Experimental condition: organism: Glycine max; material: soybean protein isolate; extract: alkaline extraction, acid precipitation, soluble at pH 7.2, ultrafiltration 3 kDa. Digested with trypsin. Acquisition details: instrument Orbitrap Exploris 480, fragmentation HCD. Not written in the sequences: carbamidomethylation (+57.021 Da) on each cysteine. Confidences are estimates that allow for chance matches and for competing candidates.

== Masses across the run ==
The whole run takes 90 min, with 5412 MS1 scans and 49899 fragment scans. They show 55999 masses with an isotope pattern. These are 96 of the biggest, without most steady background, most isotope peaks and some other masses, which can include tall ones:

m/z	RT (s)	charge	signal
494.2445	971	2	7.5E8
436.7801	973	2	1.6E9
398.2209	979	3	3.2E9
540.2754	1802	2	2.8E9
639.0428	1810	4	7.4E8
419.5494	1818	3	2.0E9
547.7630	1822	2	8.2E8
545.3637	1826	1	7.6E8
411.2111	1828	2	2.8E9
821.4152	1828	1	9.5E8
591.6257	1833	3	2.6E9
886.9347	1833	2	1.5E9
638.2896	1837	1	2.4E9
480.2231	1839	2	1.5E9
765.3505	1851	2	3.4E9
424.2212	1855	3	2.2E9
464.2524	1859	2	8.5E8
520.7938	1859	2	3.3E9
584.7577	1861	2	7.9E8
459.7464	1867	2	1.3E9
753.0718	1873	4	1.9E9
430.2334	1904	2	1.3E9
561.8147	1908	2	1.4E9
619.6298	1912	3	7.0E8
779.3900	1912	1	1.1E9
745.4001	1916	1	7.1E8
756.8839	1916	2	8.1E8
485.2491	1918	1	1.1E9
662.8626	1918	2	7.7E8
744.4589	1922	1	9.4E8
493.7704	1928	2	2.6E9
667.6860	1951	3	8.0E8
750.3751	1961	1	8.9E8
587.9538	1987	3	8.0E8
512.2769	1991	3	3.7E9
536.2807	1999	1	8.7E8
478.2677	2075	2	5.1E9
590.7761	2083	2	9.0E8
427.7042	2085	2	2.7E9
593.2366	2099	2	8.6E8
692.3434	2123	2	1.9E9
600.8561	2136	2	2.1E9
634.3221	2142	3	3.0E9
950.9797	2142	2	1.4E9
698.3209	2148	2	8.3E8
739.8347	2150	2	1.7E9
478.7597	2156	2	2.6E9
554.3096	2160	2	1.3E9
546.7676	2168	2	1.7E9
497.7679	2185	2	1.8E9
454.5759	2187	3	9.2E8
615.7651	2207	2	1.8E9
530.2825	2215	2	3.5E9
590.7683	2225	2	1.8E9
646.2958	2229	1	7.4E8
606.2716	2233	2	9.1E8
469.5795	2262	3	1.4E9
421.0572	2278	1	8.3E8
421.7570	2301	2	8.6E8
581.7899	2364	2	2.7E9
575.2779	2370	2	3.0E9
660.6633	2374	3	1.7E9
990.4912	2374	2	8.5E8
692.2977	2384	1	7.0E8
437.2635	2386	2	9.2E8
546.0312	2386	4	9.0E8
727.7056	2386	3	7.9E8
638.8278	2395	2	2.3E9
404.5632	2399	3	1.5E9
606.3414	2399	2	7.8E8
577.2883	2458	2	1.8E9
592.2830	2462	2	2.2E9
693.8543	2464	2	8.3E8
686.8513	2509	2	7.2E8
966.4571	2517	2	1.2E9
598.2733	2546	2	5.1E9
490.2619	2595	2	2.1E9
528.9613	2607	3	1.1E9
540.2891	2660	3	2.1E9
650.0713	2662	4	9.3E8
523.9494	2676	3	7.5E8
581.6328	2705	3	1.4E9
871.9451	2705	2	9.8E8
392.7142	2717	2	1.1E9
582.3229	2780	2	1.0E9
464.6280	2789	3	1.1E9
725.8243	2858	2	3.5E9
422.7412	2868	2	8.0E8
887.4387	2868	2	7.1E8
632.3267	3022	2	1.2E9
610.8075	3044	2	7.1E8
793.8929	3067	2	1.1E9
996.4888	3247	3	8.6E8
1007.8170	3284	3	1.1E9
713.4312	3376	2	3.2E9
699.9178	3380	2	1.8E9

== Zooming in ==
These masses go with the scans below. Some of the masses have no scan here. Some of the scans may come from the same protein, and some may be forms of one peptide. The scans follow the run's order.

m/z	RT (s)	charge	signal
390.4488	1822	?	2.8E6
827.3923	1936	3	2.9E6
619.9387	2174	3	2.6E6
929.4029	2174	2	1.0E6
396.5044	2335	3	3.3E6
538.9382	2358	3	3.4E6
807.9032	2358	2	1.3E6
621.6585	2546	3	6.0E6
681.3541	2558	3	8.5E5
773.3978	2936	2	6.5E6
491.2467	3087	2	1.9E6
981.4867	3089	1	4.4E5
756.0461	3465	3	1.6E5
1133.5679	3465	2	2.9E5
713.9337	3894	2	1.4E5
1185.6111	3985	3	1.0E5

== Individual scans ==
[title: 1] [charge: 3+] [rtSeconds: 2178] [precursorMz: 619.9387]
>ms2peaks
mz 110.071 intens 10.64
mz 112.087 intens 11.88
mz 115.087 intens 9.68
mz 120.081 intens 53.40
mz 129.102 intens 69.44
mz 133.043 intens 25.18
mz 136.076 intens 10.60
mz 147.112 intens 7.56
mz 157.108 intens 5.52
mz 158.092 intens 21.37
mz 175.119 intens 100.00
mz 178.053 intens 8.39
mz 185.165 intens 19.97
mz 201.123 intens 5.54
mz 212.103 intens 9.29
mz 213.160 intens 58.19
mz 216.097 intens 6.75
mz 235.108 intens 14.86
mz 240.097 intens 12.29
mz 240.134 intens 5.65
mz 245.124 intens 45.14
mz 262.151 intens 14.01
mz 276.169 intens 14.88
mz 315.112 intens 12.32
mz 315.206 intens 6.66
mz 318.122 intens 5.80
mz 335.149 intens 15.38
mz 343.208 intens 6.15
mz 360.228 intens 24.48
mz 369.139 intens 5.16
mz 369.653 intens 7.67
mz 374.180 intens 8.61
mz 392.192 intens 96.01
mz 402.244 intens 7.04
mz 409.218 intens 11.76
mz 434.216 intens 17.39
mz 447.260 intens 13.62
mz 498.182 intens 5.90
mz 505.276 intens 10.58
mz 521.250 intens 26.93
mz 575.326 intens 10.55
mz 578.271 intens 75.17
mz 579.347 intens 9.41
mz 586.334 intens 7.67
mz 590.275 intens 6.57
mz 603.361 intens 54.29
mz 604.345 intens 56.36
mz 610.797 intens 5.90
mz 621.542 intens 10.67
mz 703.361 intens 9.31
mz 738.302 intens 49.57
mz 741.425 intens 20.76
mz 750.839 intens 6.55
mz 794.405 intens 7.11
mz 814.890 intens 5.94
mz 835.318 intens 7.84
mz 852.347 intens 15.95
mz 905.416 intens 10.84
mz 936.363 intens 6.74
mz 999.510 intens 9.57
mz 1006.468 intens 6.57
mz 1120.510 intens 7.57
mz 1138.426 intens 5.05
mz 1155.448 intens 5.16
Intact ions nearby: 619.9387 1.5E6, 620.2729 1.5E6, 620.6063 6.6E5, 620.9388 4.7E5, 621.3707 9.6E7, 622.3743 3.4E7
Peaks accounted for:
y_1 +R: 175.12
y_2 +C: 335.15
y_3 +V: 434.22
y_4 +S: 521.25
y_5 +G: 578.27
y_6 +C: 738.30
y_6++: 369.65
y_7 +N: 852.35
y_10 +SDT: 1155.45
b_2 +FK: 276.17
b_5 +GPC: 590.28
b_6 +L: 703.36
b_8 +SD: 905.42
b_9 +T: 1006.47
b_10 +N: 1120.51
y_1-H2O: 157.11
y_1-NH3: 158.09
y_2-NH3: 318.12
y_7-NH3: 835.32
y_8-NH3: 936.36
y_10-NH3: 1138.43
int GPC: 315.11
Imm-R-NH3: 112.09
Imm-F: 120.08
Imm-C(cam): 133.04
Match: FKGPCLSDTNCGSVCR
Reliability: confident
Lower-ranked matches: none
From: Knottins-like domain-containing protein (LOC100798577, K7L949)

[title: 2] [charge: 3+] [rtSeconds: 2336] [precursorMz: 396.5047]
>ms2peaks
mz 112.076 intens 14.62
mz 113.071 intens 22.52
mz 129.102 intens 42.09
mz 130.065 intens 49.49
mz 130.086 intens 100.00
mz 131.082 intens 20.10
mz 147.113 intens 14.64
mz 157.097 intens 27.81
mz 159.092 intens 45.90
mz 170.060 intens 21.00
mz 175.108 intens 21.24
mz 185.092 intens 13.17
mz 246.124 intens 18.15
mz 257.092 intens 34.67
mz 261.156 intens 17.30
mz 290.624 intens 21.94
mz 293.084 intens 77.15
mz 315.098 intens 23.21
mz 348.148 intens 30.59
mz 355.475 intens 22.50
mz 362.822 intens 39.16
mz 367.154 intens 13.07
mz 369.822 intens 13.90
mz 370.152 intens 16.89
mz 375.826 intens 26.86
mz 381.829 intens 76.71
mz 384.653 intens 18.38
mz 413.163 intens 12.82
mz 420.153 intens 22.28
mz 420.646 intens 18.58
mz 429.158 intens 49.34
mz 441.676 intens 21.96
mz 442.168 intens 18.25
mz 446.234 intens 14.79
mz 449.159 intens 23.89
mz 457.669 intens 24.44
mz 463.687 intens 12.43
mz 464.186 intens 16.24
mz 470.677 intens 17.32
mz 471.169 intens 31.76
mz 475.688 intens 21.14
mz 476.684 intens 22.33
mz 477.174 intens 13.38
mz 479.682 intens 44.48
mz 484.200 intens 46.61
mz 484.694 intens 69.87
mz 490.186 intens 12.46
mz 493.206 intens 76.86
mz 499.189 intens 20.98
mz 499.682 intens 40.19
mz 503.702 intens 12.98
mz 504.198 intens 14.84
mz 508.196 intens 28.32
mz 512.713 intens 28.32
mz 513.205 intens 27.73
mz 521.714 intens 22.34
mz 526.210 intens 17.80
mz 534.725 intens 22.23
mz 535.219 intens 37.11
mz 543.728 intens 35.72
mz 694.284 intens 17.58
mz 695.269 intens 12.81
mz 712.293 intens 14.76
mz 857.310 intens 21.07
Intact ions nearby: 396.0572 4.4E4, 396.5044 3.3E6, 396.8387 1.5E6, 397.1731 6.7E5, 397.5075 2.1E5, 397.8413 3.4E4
Peaks accounted for: no assignments
Match: unknown

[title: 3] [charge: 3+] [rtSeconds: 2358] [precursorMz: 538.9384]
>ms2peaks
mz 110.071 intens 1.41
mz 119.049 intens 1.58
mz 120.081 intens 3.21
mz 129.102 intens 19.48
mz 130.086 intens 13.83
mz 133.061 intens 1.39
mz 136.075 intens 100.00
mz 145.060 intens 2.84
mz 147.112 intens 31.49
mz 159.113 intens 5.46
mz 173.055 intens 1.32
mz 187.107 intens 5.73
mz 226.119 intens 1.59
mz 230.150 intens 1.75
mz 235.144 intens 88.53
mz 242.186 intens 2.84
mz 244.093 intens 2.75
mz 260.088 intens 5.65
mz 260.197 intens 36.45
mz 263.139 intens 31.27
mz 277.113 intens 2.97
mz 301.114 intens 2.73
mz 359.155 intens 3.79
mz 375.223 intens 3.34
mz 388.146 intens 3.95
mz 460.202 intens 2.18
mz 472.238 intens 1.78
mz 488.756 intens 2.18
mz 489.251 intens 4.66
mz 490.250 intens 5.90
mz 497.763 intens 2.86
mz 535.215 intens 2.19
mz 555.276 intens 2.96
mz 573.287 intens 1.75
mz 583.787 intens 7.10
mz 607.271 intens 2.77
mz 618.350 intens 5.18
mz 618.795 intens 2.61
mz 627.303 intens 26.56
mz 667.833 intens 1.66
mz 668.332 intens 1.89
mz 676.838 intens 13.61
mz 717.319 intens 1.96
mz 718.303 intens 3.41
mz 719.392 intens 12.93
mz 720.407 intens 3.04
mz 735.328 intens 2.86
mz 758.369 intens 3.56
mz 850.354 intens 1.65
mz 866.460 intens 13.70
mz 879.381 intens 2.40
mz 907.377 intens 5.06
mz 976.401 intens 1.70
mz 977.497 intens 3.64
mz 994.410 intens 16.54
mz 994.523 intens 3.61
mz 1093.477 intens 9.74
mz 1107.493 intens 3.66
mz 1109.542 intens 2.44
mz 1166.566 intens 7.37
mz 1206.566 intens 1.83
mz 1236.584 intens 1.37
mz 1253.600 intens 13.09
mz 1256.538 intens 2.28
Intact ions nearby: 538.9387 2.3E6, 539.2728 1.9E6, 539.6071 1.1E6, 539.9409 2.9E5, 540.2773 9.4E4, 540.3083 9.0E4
Peaks accounted for:
y_1 +K: 147.11
y_2 +I: 260.20
y_3 +D: 375.22
y_4 +D: 490.25
y_5 +K: 618.35
y_6 +T: 719.39
y_7 +F: 866.46
y_8 +Q: 994.52
y_8++: 497.76
y_9 +D: 1109.54
y_9++: 555.28
y_10 +G: 1166.57
y_10++: 583.79
y_11 +S: 1253.60
y_11++: 627.30
y_12++ +V: 676.84
y_13++ +Y: 758.37
b_2 +VY: 263.14
y_1-H2O: 129.10
y_1-NH3: 130.09
y_2-H2O: 242.19
y_4-H2O: 472.24
y_8-NH3: 977.50
y_8-H2O++: 488.76
y_8-NH3++: 489.25
y_11-NH3++: 618.80
y_12-H2O++: 667.83
b_8-NH3: 879.38
a_2: 235.14
int SG: 145.06
int VS-CO: 159.11
int GD: 173.06
int VS: 187.11
int TK: 230.15
int DQ: 244.09
int SGD: 260.09
int GDQ: 301.11
int KDD: 359.16
int SGDQ: 388.15
int TKDD: 460.20
Imm-F: 120.08
Imm-Y: 136.08
y_12-H2O++ isotope: 668.33
Match: VYVSGDQFTKDDIK
Reliability: confident
Lower-ranked matches: none
From: Translation elongation factor EF1B beta/delta subunit guanine nucleotide exchange domain-containing protein (GLYMA_13G073200, I1LWB8)

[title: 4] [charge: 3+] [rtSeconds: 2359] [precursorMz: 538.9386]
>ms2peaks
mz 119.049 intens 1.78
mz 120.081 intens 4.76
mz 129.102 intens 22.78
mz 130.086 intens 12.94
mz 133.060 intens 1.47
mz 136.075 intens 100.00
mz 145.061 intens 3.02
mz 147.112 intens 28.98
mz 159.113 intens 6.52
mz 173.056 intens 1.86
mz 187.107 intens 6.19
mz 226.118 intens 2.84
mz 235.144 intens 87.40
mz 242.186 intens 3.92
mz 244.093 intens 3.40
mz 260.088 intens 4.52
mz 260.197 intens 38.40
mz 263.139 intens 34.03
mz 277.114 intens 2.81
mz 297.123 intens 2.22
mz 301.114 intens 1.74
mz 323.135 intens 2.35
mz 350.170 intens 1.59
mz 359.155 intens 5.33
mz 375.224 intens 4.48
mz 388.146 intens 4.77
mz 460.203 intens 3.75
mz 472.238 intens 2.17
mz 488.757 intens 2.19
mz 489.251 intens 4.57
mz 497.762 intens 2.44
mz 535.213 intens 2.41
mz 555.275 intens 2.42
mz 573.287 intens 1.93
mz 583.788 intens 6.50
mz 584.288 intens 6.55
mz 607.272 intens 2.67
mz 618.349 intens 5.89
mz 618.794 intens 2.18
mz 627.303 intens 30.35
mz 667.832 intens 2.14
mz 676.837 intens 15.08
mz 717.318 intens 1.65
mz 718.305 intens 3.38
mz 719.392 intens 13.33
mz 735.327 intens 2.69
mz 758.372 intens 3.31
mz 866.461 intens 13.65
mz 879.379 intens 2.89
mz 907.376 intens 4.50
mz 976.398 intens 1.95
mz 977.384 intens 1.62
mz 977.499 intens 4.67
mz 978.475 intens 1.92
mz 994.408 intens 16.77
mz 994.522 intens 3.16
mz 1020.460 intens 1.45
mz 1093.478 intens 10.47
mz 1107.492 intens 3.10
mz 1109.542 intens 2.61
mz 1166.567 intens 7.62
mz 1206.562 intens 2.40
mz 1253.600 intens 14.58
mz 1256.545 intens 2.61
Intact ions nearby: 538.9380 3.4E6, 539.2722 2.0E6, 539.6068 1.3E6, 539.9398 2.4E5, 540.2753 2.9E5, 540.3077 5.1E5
Same precursor as scan 3 and at about the same time. Recurring here: scan 3's y_9, y_9++, y_10, y_10++, y_11, y_11++, y_12++ and y_13++.
Peaks accounted for:
y_1 +K: 147.11
y_2 +I: 260.20
y_3 +D: 375.22
y_5 +KD: 618.35
y_6 +T: 719.39
y_7 +F: 866.46
y_8 +Q: 994.52
y_8++: 497.76
y_9 +D: 1109.54
y_9++: 555.28
y_10 +G: 1166.57
y_10++: 583.79
y_11 +S: 1253.60
y_11++: 627.30
y_12++ +V: 676.84
y_13++ +Y: 758.37
b_2 +VY: 263.14
y_1-H2O: 129.10
y_1-NH3: 130.09
y_2-H2O: 242.19
y_4-H2O: 472.24
y_8-NH3: 977.50
y_8-H2O++: 488.76
y_8-NH3++: 489.25
y_11-NH3++: 618.79
y_12-H2O++: 667.83
a_2: 235.14
int SG: 145.06
int VS-CO: 159.11
int GD: 173.06
int VS: 187.11
int DQ: 244.09
int SGD: 260.09
int GDQ: 301.11
int YVS: 350.17
int KDD: 359.16
int SGDQ: 388.15
int TKDD: 460.20
Imm-F: 120.08
Imm-Y: 136.08
y_10++ isotope: 584.29
Match: VYVSGDQFTKDDIK
Reliability: confident
Lower-ranked matches: none
From: Translation elongation factor EF1B beta/delta subunit guanine nucleotide exchange domain-containing protein (GLYMA_13G073200, I1LWB8)

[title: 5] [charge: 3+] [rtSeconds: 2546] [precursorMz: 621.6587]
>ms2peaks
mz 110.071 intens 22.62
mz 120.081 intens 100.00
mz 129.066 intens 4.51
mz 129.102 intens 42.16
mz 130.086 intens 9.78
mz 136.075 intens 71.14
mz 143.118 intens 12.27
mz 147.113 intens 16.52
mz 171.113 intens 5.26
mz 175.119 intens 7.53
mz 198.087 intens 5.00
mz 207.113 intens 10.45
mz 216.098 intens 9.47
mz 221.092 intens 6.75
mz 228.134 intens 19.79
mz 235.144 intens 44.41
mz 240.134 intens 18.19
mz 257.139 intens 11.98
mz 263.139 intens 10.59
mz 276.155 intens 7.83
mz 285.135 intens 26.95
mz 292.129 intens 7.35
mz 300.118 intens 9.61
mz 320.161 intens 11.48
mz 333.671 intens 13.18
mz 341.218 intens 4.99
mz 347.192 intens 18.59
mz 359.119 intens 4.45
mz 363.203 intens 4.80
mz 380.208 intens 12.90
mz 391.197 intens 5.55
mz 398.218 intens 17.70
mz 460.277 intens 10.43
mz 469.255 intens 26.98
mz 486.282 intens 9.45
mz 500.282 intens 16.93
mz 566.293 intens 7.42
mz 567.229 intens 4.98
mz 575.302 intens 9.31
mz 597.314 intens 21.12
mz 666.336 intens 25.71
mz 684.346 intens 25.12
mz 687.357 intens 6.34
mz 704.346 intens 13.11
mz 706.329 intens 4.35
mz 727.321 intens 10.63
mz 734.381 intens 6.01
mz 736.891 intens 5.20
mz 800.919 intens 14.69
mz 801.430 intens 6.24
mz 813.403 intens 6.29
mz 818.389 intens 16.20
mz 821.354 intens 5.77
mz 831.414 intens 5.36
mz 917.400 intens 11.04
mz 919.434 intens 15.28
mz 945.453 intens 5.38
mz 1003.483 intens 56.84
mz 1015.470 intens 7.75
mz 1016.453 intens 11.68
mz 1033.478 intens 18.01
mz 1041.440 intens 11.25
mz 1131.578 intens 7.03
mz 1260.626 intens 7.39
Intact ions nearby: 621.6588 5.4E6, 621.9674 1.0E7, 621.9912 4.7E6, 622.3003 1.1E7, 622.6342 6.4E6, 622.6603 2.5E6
Peaks accounted for:
y_1 +K: 147.11
y_5: 500.28
y_7 +SF: 734.38
y_10 +PGD: 1003.48
y_11 +K: 1131.58
y_11++: 566.29
y_12 +E: 1260.63
y_13++ +L: 687.36
y_14++ +V: 736.89
y_16++ +GA: 800.92
b_2 +VY: 263.14
b_3 +G: 320.16
b_4 +A: 391.20
y_1-H2O: 129.10
y_1-NH3: 130.09
a_2: 235.14
a_4: 363.20
int GA: 129.07
int AV-CO: 143.12
int AV: 171.11
int YG: 221.09
int GAV: 228.13
int YGA: 292.13
int GAVL: 341.22
Imm-F: 120.08
Imm-Y: 136.08
Match: VYGAVLEKPGDSFPNAAK
Reliability: confident
Lower-ranked matches: none
From: Translation elongation factor EF1B beta/delta subunit guanine nucleotide exchange domain-containing protein (GLYMA_13G073200, I1LWB8)
Another precursor seems to contribute: HFLAQSFNTNEDIAEK (3+, m/z 621.97): y_2 276.16, b_2 285.14, y_3 347.19, b_3 398.22, y_4 460.28, b_4 469.26, y_5 575.30, b_5 597.31, b_6 684.35, y_6 704.35, y_7 818.39, b_7 831.41, y_8 919.43, b_8 945.45, y_9 1033.48

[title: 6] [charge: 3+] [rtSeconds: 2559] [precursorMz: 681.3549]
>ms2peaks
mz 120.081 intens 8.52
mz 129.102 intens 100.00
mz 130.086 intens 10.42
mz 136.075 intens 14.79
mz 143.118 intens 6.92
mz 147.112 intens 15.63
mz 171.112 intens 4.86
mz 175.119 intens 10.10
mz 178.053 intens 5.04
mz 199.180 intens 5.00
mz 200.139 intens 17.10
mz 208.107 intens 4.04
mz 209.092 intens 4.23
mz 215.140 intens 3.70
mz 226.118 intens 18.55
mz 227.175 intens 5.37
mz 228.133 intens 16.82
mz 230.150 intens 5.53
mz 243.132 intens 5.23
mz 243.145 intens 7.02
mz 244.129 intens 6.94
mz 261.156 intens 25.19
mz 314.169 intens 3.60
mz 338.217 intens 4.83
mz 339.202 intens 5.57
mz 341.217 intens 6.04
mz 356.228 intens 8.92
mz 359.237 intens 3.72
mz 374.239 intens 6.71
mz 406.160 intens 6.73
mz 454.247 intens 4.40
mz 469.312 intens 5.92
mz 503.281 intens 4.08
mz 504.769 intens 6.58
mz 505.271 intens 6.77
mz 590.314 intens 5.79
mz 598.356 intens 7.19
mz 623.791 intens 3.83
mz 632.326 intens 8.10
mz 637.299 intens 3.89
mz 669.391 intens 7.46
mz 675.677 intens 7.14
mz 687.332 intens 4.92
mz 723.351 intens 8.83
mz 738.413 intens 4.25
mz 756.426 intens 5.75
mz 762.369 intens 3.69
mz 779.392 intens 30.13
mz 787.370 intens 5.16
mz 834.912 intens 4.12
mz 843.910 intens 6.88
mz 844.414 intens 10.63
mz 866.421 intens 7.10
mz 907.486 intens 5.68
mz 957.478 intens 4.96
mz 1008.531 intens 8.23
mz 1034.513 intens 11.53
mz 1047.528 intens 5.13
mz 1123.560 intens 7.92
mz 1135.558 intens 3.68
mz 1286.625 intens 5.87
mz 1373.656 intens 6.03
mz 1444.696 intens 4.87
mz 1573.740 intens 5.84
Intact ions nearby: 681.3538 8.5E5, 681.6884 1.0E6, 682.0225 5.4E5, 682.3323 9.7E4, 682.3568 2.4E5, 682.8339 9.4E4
Peaks accounted for:
y_1 +K: 147.11
y_11: 1373.66
y_11++: 687.33
y_12 +A: 1444.70
y_13 +E: 1573.74
y_13++: 787.37
y_14++ +L: 843.91
b_2 +LN: 228.13
b_3 +K: 356.23
b_4 +L: 469.31
b_5 +E: 598.36
b_6 +A: 669.39
y_1-H2O: 129.10
y_1-NH3: 130.09
y_14-H2O++: 834.91
b_3-H2O: 338.22
b_3-NH3: 339.20
a_2: 200.14
precursor-NH3+++: 675.68
int LEA: 314.17
Imm-F: 120.08
y_14++ isotope: 844.41
Match: LNKLEAMQLFSLCAFEK
Reliability: likely
Lower-ranked matches: none
From: Uncharacterized protein (HID58_086309, A0ABQ7XQ65, Brassica napus), if the peptide is right

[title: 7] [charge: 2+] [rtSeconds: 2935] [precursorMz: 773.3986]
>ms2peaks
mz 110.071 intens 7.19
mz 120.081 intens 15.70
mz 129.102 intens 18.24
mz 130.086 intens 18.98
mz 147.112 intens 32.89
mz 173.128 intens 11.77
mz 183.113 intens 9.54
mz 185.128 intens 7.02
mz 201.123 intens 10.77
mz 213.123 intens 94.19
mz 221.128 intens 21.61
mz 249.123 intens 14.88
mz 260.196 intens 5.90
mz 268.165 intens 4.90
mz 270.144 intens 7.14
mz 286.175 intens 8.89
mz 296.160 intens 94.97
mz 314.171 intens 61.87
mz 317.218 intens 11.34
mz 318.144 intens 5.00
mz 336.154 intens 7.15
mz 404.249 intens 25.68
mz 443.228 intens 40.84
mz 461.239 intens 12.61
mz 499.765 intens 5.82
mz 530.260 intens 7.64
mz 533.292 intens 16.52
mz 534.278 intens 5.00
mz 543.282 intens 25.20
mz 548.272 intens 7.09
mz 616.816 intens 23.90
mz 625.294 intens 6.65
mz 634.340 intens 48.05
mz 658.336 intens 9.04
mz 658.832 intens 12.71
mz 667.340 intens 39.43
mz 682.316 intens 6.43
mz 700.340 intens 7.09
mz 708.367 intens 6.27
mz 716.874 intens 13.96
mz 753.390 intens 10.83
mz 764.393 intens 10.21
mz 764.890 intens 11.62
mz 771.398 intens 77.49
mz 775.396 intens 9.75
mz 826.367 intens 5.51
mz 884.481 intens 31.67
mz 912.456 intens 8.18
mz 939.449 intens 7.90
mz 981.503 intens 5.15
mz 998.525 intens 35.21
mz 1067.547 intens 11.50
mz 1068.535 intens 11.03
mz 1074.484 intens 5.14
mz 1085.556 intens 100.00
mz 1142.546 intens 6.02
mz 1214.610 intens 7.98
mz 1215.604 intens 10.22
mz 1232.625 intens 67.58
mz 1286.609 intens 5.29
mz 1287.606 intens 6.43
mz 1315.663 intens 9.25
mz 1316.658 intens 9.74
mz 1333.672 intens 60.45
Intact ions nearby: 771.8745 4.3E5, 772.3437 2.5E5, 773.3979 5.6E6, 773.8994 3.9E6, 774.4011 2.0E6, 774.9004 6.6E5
Peaks accounted for:
y_1 +K: 147.11
y_2 +L: 260.20
y_3 +G: 317.22
y_4 +S: 404.25
y_5 +E: 533.29
y_6 +T: 634.34
y_7 +H: 771.40
y_8 +L: 884.48
y_9 +N: 998.53
y_9++: 499.77
y_10 +S: 1085.56
y_10++: 543.28
y_11 +F: 1232.63
y_11++: 616.82
y_12 +T: 1333.67
y_12++: 667.34
y_13++ +V: 716.87
b_2 +(+42.01)-AV: 213.12
b_3 +T: 314.17
b_4 +F: 461.24
b_5 +S: 548.27
b_7 +NL: 775.40
b_8 +H: 912.46
b_10 +TE: 1142.55
b_12 +SG: 1286.61
b_13++ +L: 700.34
y_1-H2O: 129.10
y_1-NH3: 130.09
y_7-H2O: 753.39
y_9-NH3: 981.50
y_10-H2O: 1067.55
y_10-NH3: 1068.54
y_10-H2O++: 534.28
y_11-H2O: 1214.61
y_11-NH3: 1215.60
y_12-H2O: 1315.66
y_12-H2O++: 658.34
y_12-NH3++: 658.83
y_13-NH3++: 708.37
b_3-H2O: 296.16
b_4-H2O: 443.23
b_5-H2O: 530.26
a_2: 185.13
a_3: 286.18
precursor-H2O++: 764.39
precursor-NH3++: 764.89
int VT-CO: 173.13
int VT-H2O: 183.11
int VT: 201.12
int TF-CO: 221.13
int TF: 249.12
int TFS-H2O: 318.14
int TFS: 336.15
Imm-H: 110.07
Imm-F: 120.08
b_12 isotope: 1287.61
y_12-H2O isotope: 1316.66
Match: (+42.01)-AVTFSNLHTESGLK
Reliability: confident
Lower-ranked matches: none
From: Translation elongation factor EF1B beta/delta subunit guanine nucleotide exchange domain-containing protein (GLYMA_13G073200, I1LWB8)

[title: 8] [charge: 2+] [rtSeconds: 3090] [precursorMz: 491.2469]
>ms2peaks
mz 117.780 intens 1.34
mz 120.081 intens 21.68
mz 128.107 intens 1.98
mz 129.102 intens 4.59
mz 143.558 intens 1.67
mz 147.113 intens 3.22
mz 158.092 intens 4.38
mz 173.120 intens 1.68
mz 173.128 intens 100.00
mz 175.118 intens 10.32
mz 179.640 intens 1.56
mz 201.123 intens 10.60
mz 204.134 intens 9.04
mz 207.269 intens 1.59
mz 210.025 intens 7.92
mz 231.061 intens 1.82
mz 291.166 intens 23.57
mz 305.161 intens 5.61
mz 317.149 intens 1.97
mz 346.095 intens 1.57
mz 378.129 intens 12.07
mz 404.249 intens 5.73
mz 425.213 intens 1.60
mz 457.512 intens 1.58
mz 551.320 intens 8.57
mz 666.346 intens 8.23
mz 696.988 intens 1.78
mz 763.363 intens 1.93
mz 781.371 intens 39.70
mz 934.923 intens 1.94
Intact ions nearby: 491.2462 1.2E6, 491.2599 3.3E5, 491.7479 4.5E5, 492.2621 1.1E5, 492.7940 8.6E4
Peaks accounted for:
y_1 +K: 147.11
y_2 +G: 204.13
y_3 +S: 291.17
y_4 +L: 404.25
y_5 +F: 551.32
y_6 +D: 666.35
y_7 +D: 781.37
b_2 +SL: 201.12
y_1-H2O: 129.10
y_7-H2O: 763.36
a_2: 173.13
int DD: 231.06
int DDF: 378.13
Imm-F: 120.08
Match: SLDDFLSGK
Reliability: confident
Lower-ranked matches: none
From: Translation elongation factor EF1B beta/delta subunit guanine nucleotide exchange domain-containing protein (GLYMA_13G073200, I1LWB8)

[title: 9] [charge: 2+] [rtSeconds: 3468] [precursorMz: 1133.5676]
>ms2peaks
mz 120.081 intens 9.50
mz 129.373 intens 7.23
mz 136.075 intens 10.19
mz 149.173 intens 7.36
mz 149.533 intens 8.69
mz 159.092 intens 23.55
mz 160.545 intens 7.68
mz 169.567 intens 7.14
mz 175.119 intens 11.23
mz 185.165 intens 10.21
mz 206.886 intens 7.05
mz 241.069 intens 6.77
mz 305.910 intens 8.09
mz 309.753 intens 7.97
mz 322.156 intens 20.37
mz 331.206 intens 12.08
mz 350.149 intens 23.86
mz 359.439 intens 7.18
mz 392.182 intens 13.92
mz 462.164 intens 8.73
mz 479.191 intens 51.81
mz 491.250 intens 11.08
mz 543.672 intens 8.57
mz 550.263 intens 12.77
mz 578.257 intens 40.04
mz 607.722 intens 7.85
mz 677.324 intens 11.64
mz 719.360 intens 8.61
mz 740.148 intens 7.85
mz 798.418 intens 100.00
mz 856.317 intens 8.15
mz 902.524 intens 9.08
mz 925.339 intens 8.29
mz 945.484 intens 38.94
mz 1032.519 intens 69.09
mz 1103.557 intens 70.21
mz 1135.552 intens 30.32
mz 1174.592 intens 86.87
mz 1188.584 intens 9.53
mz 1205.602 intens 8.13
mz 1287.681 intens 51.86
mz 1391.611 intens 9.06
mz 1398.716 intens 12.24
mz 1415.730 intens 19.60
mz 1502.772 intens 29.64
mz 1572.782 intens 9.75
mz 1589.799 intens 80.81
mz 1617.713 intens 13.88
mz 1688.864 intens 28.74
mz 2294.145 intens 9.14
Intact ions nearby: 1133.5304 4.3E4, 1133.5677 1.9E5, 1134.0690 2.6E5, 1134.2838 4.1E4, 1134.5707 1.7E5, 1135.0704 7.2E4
Peaks accounted for:
y_1 +R: 175.12
y_3 +GV: 331.21
y_8: 798.42
y_9 +F: 945.48
y_10 +S: 1032.52
y_11 +A: 1103.56
y_12 +A: 1174.59
y_13 +L: 1287.68
y_14 +Q: 1415.73
y_15 +S: 1502.77
y_16 +S: 1589.80
y_17 +V: 1688.86
b_2 +WY: 350.15
b_3 +E: 479.19
b_4 +V: 578.26
b_5 +V: 677.32
y_14-NH3: 1398.72
y_16-NH3: 1572.78
a_2: 322.16
a_4: 550.26
int YEV: 392.18
int YEVV: 491.25
Imm-F: 120.08
Imm-Y: 136.08
Imm-W: 159.09
Match: WYEVVSSQLAASFPGNAQGVR
Reliability: confident
Lower-ranked matches: none
From: Translation elongation factor EF1B beta/delta subunit guanine nucleotide exchange domain-containing protein (GLYMA_13G073200, I1LWB8)

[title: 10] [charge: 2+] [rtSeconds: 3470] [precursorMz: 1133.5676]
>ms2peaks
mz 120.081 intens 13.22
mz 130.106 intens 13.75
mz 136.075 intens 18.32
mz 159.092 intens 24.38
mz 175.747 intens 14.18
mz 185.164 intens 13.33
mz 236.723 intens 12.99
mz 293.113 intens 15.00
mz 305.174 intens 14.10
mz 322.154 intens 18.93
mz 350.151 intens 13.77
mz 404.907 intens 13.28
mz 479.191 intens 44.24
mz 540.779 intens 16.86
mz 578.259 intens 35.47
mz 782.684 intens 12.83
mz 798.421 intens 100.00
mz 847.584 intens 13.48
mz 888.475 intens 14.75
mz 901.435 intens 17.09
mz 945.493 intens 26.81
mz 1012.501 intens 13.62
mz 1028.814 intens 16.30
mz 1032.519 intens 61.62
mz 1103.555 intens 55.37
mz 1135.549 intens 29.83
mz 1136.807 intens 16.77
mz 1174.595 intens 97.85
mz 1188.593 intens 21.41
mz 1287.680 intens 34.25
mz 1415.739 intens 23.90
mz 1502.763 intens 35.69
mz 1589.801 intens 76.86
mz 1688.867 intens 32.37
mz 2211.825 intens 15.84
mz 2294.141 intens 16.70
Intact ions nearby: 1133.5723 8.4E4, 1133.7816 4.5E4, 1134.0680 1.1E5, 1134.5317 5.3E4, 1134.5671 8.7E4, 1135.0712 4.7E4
The same precursor as scan 9 and at about the same time. The peaks in common include that scan's y_10, y_11, y_12, y_13, y_14, y_15, y_16 and y_17.
Peaks accounted for:
y_8: 798.42
y_9 +F: 945.49
y_10 +S: 1032.52
y_11 +A: 1103.56
y_12 +A: 1174.60
y_13 +L: 1287.68
y_14 +Q: 1415.74
y_15 +S: 1502.76
y_16 +S: 1589.80
y_17 +V: 1688.87
b_2 +WY: 350.15
b_3 +E: 479.19
b_4 +V: 578.26
a_2: 322.15
int YE: 293.11
Imm-F: 120.08
Imm-Y: 136.08
Imm-W: 159.09
Match: WYEVVSSQLAASFPGNAQGVR
Reliability: confident
Lower-ranked matches: none
From: Translation elongation factor EF1B beta/delta subunit guanine nucleotide exchange domain-containing protein (GLYMA_13G073200, I1LWB8)

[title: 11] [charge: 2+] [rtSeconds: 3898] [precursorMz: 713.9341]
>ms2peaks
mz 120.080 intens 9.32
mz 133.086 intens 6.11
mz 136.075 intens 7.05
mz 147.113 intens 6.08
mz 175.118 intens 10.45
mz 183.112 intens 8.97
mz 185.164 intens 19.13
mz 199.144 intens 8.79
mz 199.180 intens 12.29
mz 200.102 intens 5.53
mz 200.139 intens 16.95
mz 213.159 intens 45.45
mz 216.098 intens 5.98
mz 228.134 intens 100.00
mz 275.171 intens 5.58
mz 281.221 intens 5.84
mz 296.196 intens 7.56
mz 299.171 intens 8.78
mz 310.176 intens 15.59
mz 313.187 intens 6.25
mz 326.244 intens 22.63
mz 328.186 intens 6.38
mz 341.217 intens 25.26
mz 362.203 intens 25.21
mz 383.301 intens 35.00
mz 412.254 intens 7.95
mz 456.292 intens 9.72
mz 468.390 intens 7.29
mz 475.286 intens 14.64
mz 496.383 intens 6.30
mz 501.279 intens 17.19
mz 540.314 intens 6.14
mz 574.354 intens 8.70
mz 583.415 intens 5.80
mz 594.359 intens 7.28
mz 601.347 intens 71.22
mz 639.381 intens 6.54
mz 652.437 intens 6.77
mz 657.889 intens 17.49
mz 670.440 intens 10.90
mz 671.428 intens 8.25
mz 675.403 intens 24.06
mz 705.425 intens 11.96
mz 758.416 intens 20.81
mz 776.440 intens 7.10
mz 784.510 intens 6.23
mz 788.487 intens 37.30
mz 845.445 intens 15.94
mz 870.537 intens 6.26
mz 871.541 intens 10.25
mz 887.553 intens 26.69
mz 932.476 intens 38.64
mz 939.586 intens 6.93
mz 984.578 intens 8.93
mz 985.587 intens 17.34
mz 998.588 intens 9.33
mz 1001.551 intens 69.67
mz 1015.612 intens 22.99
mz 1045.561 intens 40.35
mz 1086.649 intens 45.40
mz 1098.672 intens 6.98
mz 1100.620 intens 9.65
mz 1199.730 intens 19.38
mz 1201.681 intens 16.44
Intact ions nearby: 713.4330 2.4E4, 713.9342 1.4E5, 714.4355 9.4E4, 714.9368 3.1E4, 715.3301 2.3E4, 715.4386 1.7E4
Peaks accounted for:
y_1 +K: 147.11
y_2 +Q: 275.17
y_3 +S: 362.20
y_4 +I: 475.29
y_5 +V: 574.35
y_6 +T: 675.40
y_7 +L: 788.49
y_8 +V: 887.55
y_9 +Q: 1015.61
y_10 +A: 1086.65
y_11 +I: 1199.73
b_2 +LN: 228.13
b_3 +I: 341.22
b_4 +A: 412.25
b_5 +Q: 540.31
b_6 +V: 639.38
y_9-NH3: 998.59
a_2: 200.14
precursor-NH3++: 705.43
int NIA: 299.17
int IAQ: 313.19
Match: LNIAQVLTVISQK
Reliability: confident
Lower-ranked matches: none
From: 60S ribosomal protein L35 (LOC100305671, C6SW56)

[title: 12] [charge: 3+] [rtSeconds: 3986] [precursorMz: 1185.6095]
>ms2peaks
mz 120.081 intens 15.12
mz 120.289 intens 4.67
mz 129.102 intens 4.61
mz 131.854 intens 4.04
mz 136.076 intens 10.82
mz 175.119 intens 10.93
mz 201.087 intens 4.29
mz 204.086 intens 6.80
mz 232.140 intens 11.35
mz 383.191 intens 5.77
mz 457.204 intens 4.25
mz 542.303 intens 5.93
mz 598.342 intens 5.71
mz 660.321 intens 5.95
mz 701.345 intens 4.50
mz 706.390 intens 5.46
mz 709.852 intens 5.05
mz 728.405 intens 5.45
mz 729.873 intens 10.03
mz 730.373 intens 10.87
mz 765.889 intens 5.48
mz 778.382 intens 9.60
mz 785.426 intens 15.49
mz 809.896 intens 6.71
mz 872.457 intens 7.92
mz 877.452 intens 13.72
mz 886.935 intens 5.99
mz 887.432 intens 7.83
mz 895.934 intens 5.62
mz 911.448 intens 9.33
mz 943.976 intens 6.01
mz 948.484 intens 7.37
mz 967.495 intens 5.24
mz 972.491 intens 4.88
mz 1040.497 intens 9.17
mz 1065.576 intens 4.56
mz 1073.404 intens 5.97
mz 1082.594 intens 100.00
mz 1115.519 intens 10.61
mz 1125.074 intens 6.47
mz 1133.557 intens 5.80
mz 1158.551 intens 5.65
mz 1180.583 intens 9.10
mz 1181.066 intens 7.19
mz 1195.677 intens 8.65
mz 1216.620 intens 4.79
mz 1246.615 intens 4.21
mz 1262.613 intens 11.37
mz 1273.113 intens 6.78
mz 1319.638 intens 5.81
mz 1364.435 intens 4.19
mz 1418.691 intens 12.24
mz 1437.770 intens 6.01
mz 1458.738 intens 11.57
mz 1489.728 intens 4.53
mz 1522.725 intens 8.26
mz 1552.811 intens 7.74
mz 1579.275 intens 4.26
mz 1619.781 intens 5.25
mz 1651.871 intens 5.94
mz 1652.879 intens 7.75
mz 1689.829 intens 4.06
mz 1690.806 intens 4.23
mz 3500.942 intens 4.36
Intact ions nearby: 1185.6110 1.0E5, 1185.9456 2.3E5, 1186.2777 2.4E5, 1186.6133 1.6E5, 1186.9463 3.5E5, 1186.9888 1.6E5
Peaks accounted for:
y_1 +R: 175.12
y_2 +G: 232.14
y_7: 728.41
y_8 +G: 785.43
y_9 +S: 872.46
y_11 +PL: 1082.59
y_12 +I: 1195.68
y_12++: 598.34
y_14 +NQ: 1437.77
y_15 +D: 1552.81
y_16 +V: 1651.87
b_8: 778.38
b_9 +V: 877.45
b_10 +A: 948.48
b_12 +NA: 1133.56
b_13 +E: 1262.61
b_14 +G: 1319.64
b_14++: 660.32
b_15 +V: 1418.69
b_15++: 709.85
b_16 +A: 1489.73
b_17++ +E: 809.90
b_18 +A: 1689.83
b_19++ +T: 895.93
b_24++: 1180.58
y_11-NH3: 1065.58
b_15-NH3++: 701.35
b_19-H2O++: 886.94
b_19-NH3++: 887.43
b_20-NH3++: 943.98
int AE: 201.09
int VDNQ: 457.20
y_16 isotope: 1652.88
Match: HAGDLGNIVANAEGVAEATIVDNQIPLSGPNSVVGR
Reliability: confident
Lower-ranked matches: none
From: superoxide dismutase (LOC100815376, I1LKZ2)

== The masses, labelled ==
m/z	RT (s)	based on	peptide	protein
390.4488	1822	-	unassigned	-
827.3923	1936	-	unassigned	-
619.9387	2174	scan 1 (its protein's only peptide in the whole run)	FKGPCLSDTNCGSVCR	Knottins-like domain-containing protein (K7L949) (rests on one peptide)
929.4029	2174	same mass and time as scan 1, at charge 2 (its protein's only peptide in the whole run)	FKGPCLSDTNCGSVCR	Knottins-like domain-containing protein (K7L949) (rests on one peptide)
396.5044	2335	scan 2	unassigned	-
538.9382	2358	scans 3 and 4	VYVSGDQFTKDDIK	Translation elongation factor EF1B beta/delta subunit guanine nucleotide exchange domain-containing protein (I1LWB8)
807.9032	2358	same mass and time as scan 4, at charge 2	VYVSGDQFTKDDIK	Translation elongation factor EF1B beta/delta subunit guanine nucleotide exchange domain-containing protein (I1LWB8)
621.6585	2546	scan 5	VYGAVLEKPGDSFPNAAK	Translation elongation factor EF1B beta/delta subunit guanine nucleotide exchange domain-containing protein (I1LWB8)
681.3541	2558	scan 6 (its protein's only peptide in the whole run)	LNKLEAMQLFSLCAFEK (uncertain)	Uncharacterized protein (A0ABQ7XQ65), if the peptide is right (rests on one peptide)
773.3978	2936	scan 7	(+42.01)-AVTFSNLHTESGLK	Translation elongation factor EF1B beta/delta subunit guanine nucleotide exchange domain-containing protein (I1LWB8)
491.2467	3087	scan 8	SLDDFLSGK	Translation elongation factor EF1B beta/delta subunit guanine nucleotide exchange domain-containing protein (I1LWB8)
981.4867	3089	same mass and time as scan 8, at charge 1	SLDDFLSGK	Translation elongation factor EF1B beta/delta subunit guanine nucleotide exchange domain-containing protein (I1LWB8)
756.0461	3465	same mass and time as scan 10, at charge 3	WYEVVSSQLAASFPGNAQGVR	Translation elongation factor EF1B beta/delta subunit guanine nucleotide exchange domain-containing protein (I1LWB8)
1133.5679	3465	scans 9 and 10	WYEVVSSQLAASFPGNAQGVR	Translation elongation factor EF1B beta/delta subunit guanine nucleotide exchange domain-containing protein (I1LWB8)
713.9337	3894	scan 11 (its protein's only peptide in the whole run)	LNIAQVLTVISQK	60S ribosomal protein L35 (C6SW56) (rests on one peptide)
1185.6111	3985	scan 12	HAGDLGNIVANAEGVAEATIVDNQIPLSGPNSVVGR	superoxide dismutase (I1LKZ2)

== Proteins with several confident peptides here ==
- Scans 3, 4, 5, 7, 8, 9 and 10: 5 peptides of Translation elongation factor EF1B beta/delta subunit guanine nucleotide exchange domain-containing protein (GLYMA_13G073200, I1LWB8). These scans cover residues 2-77 of its 224 residues.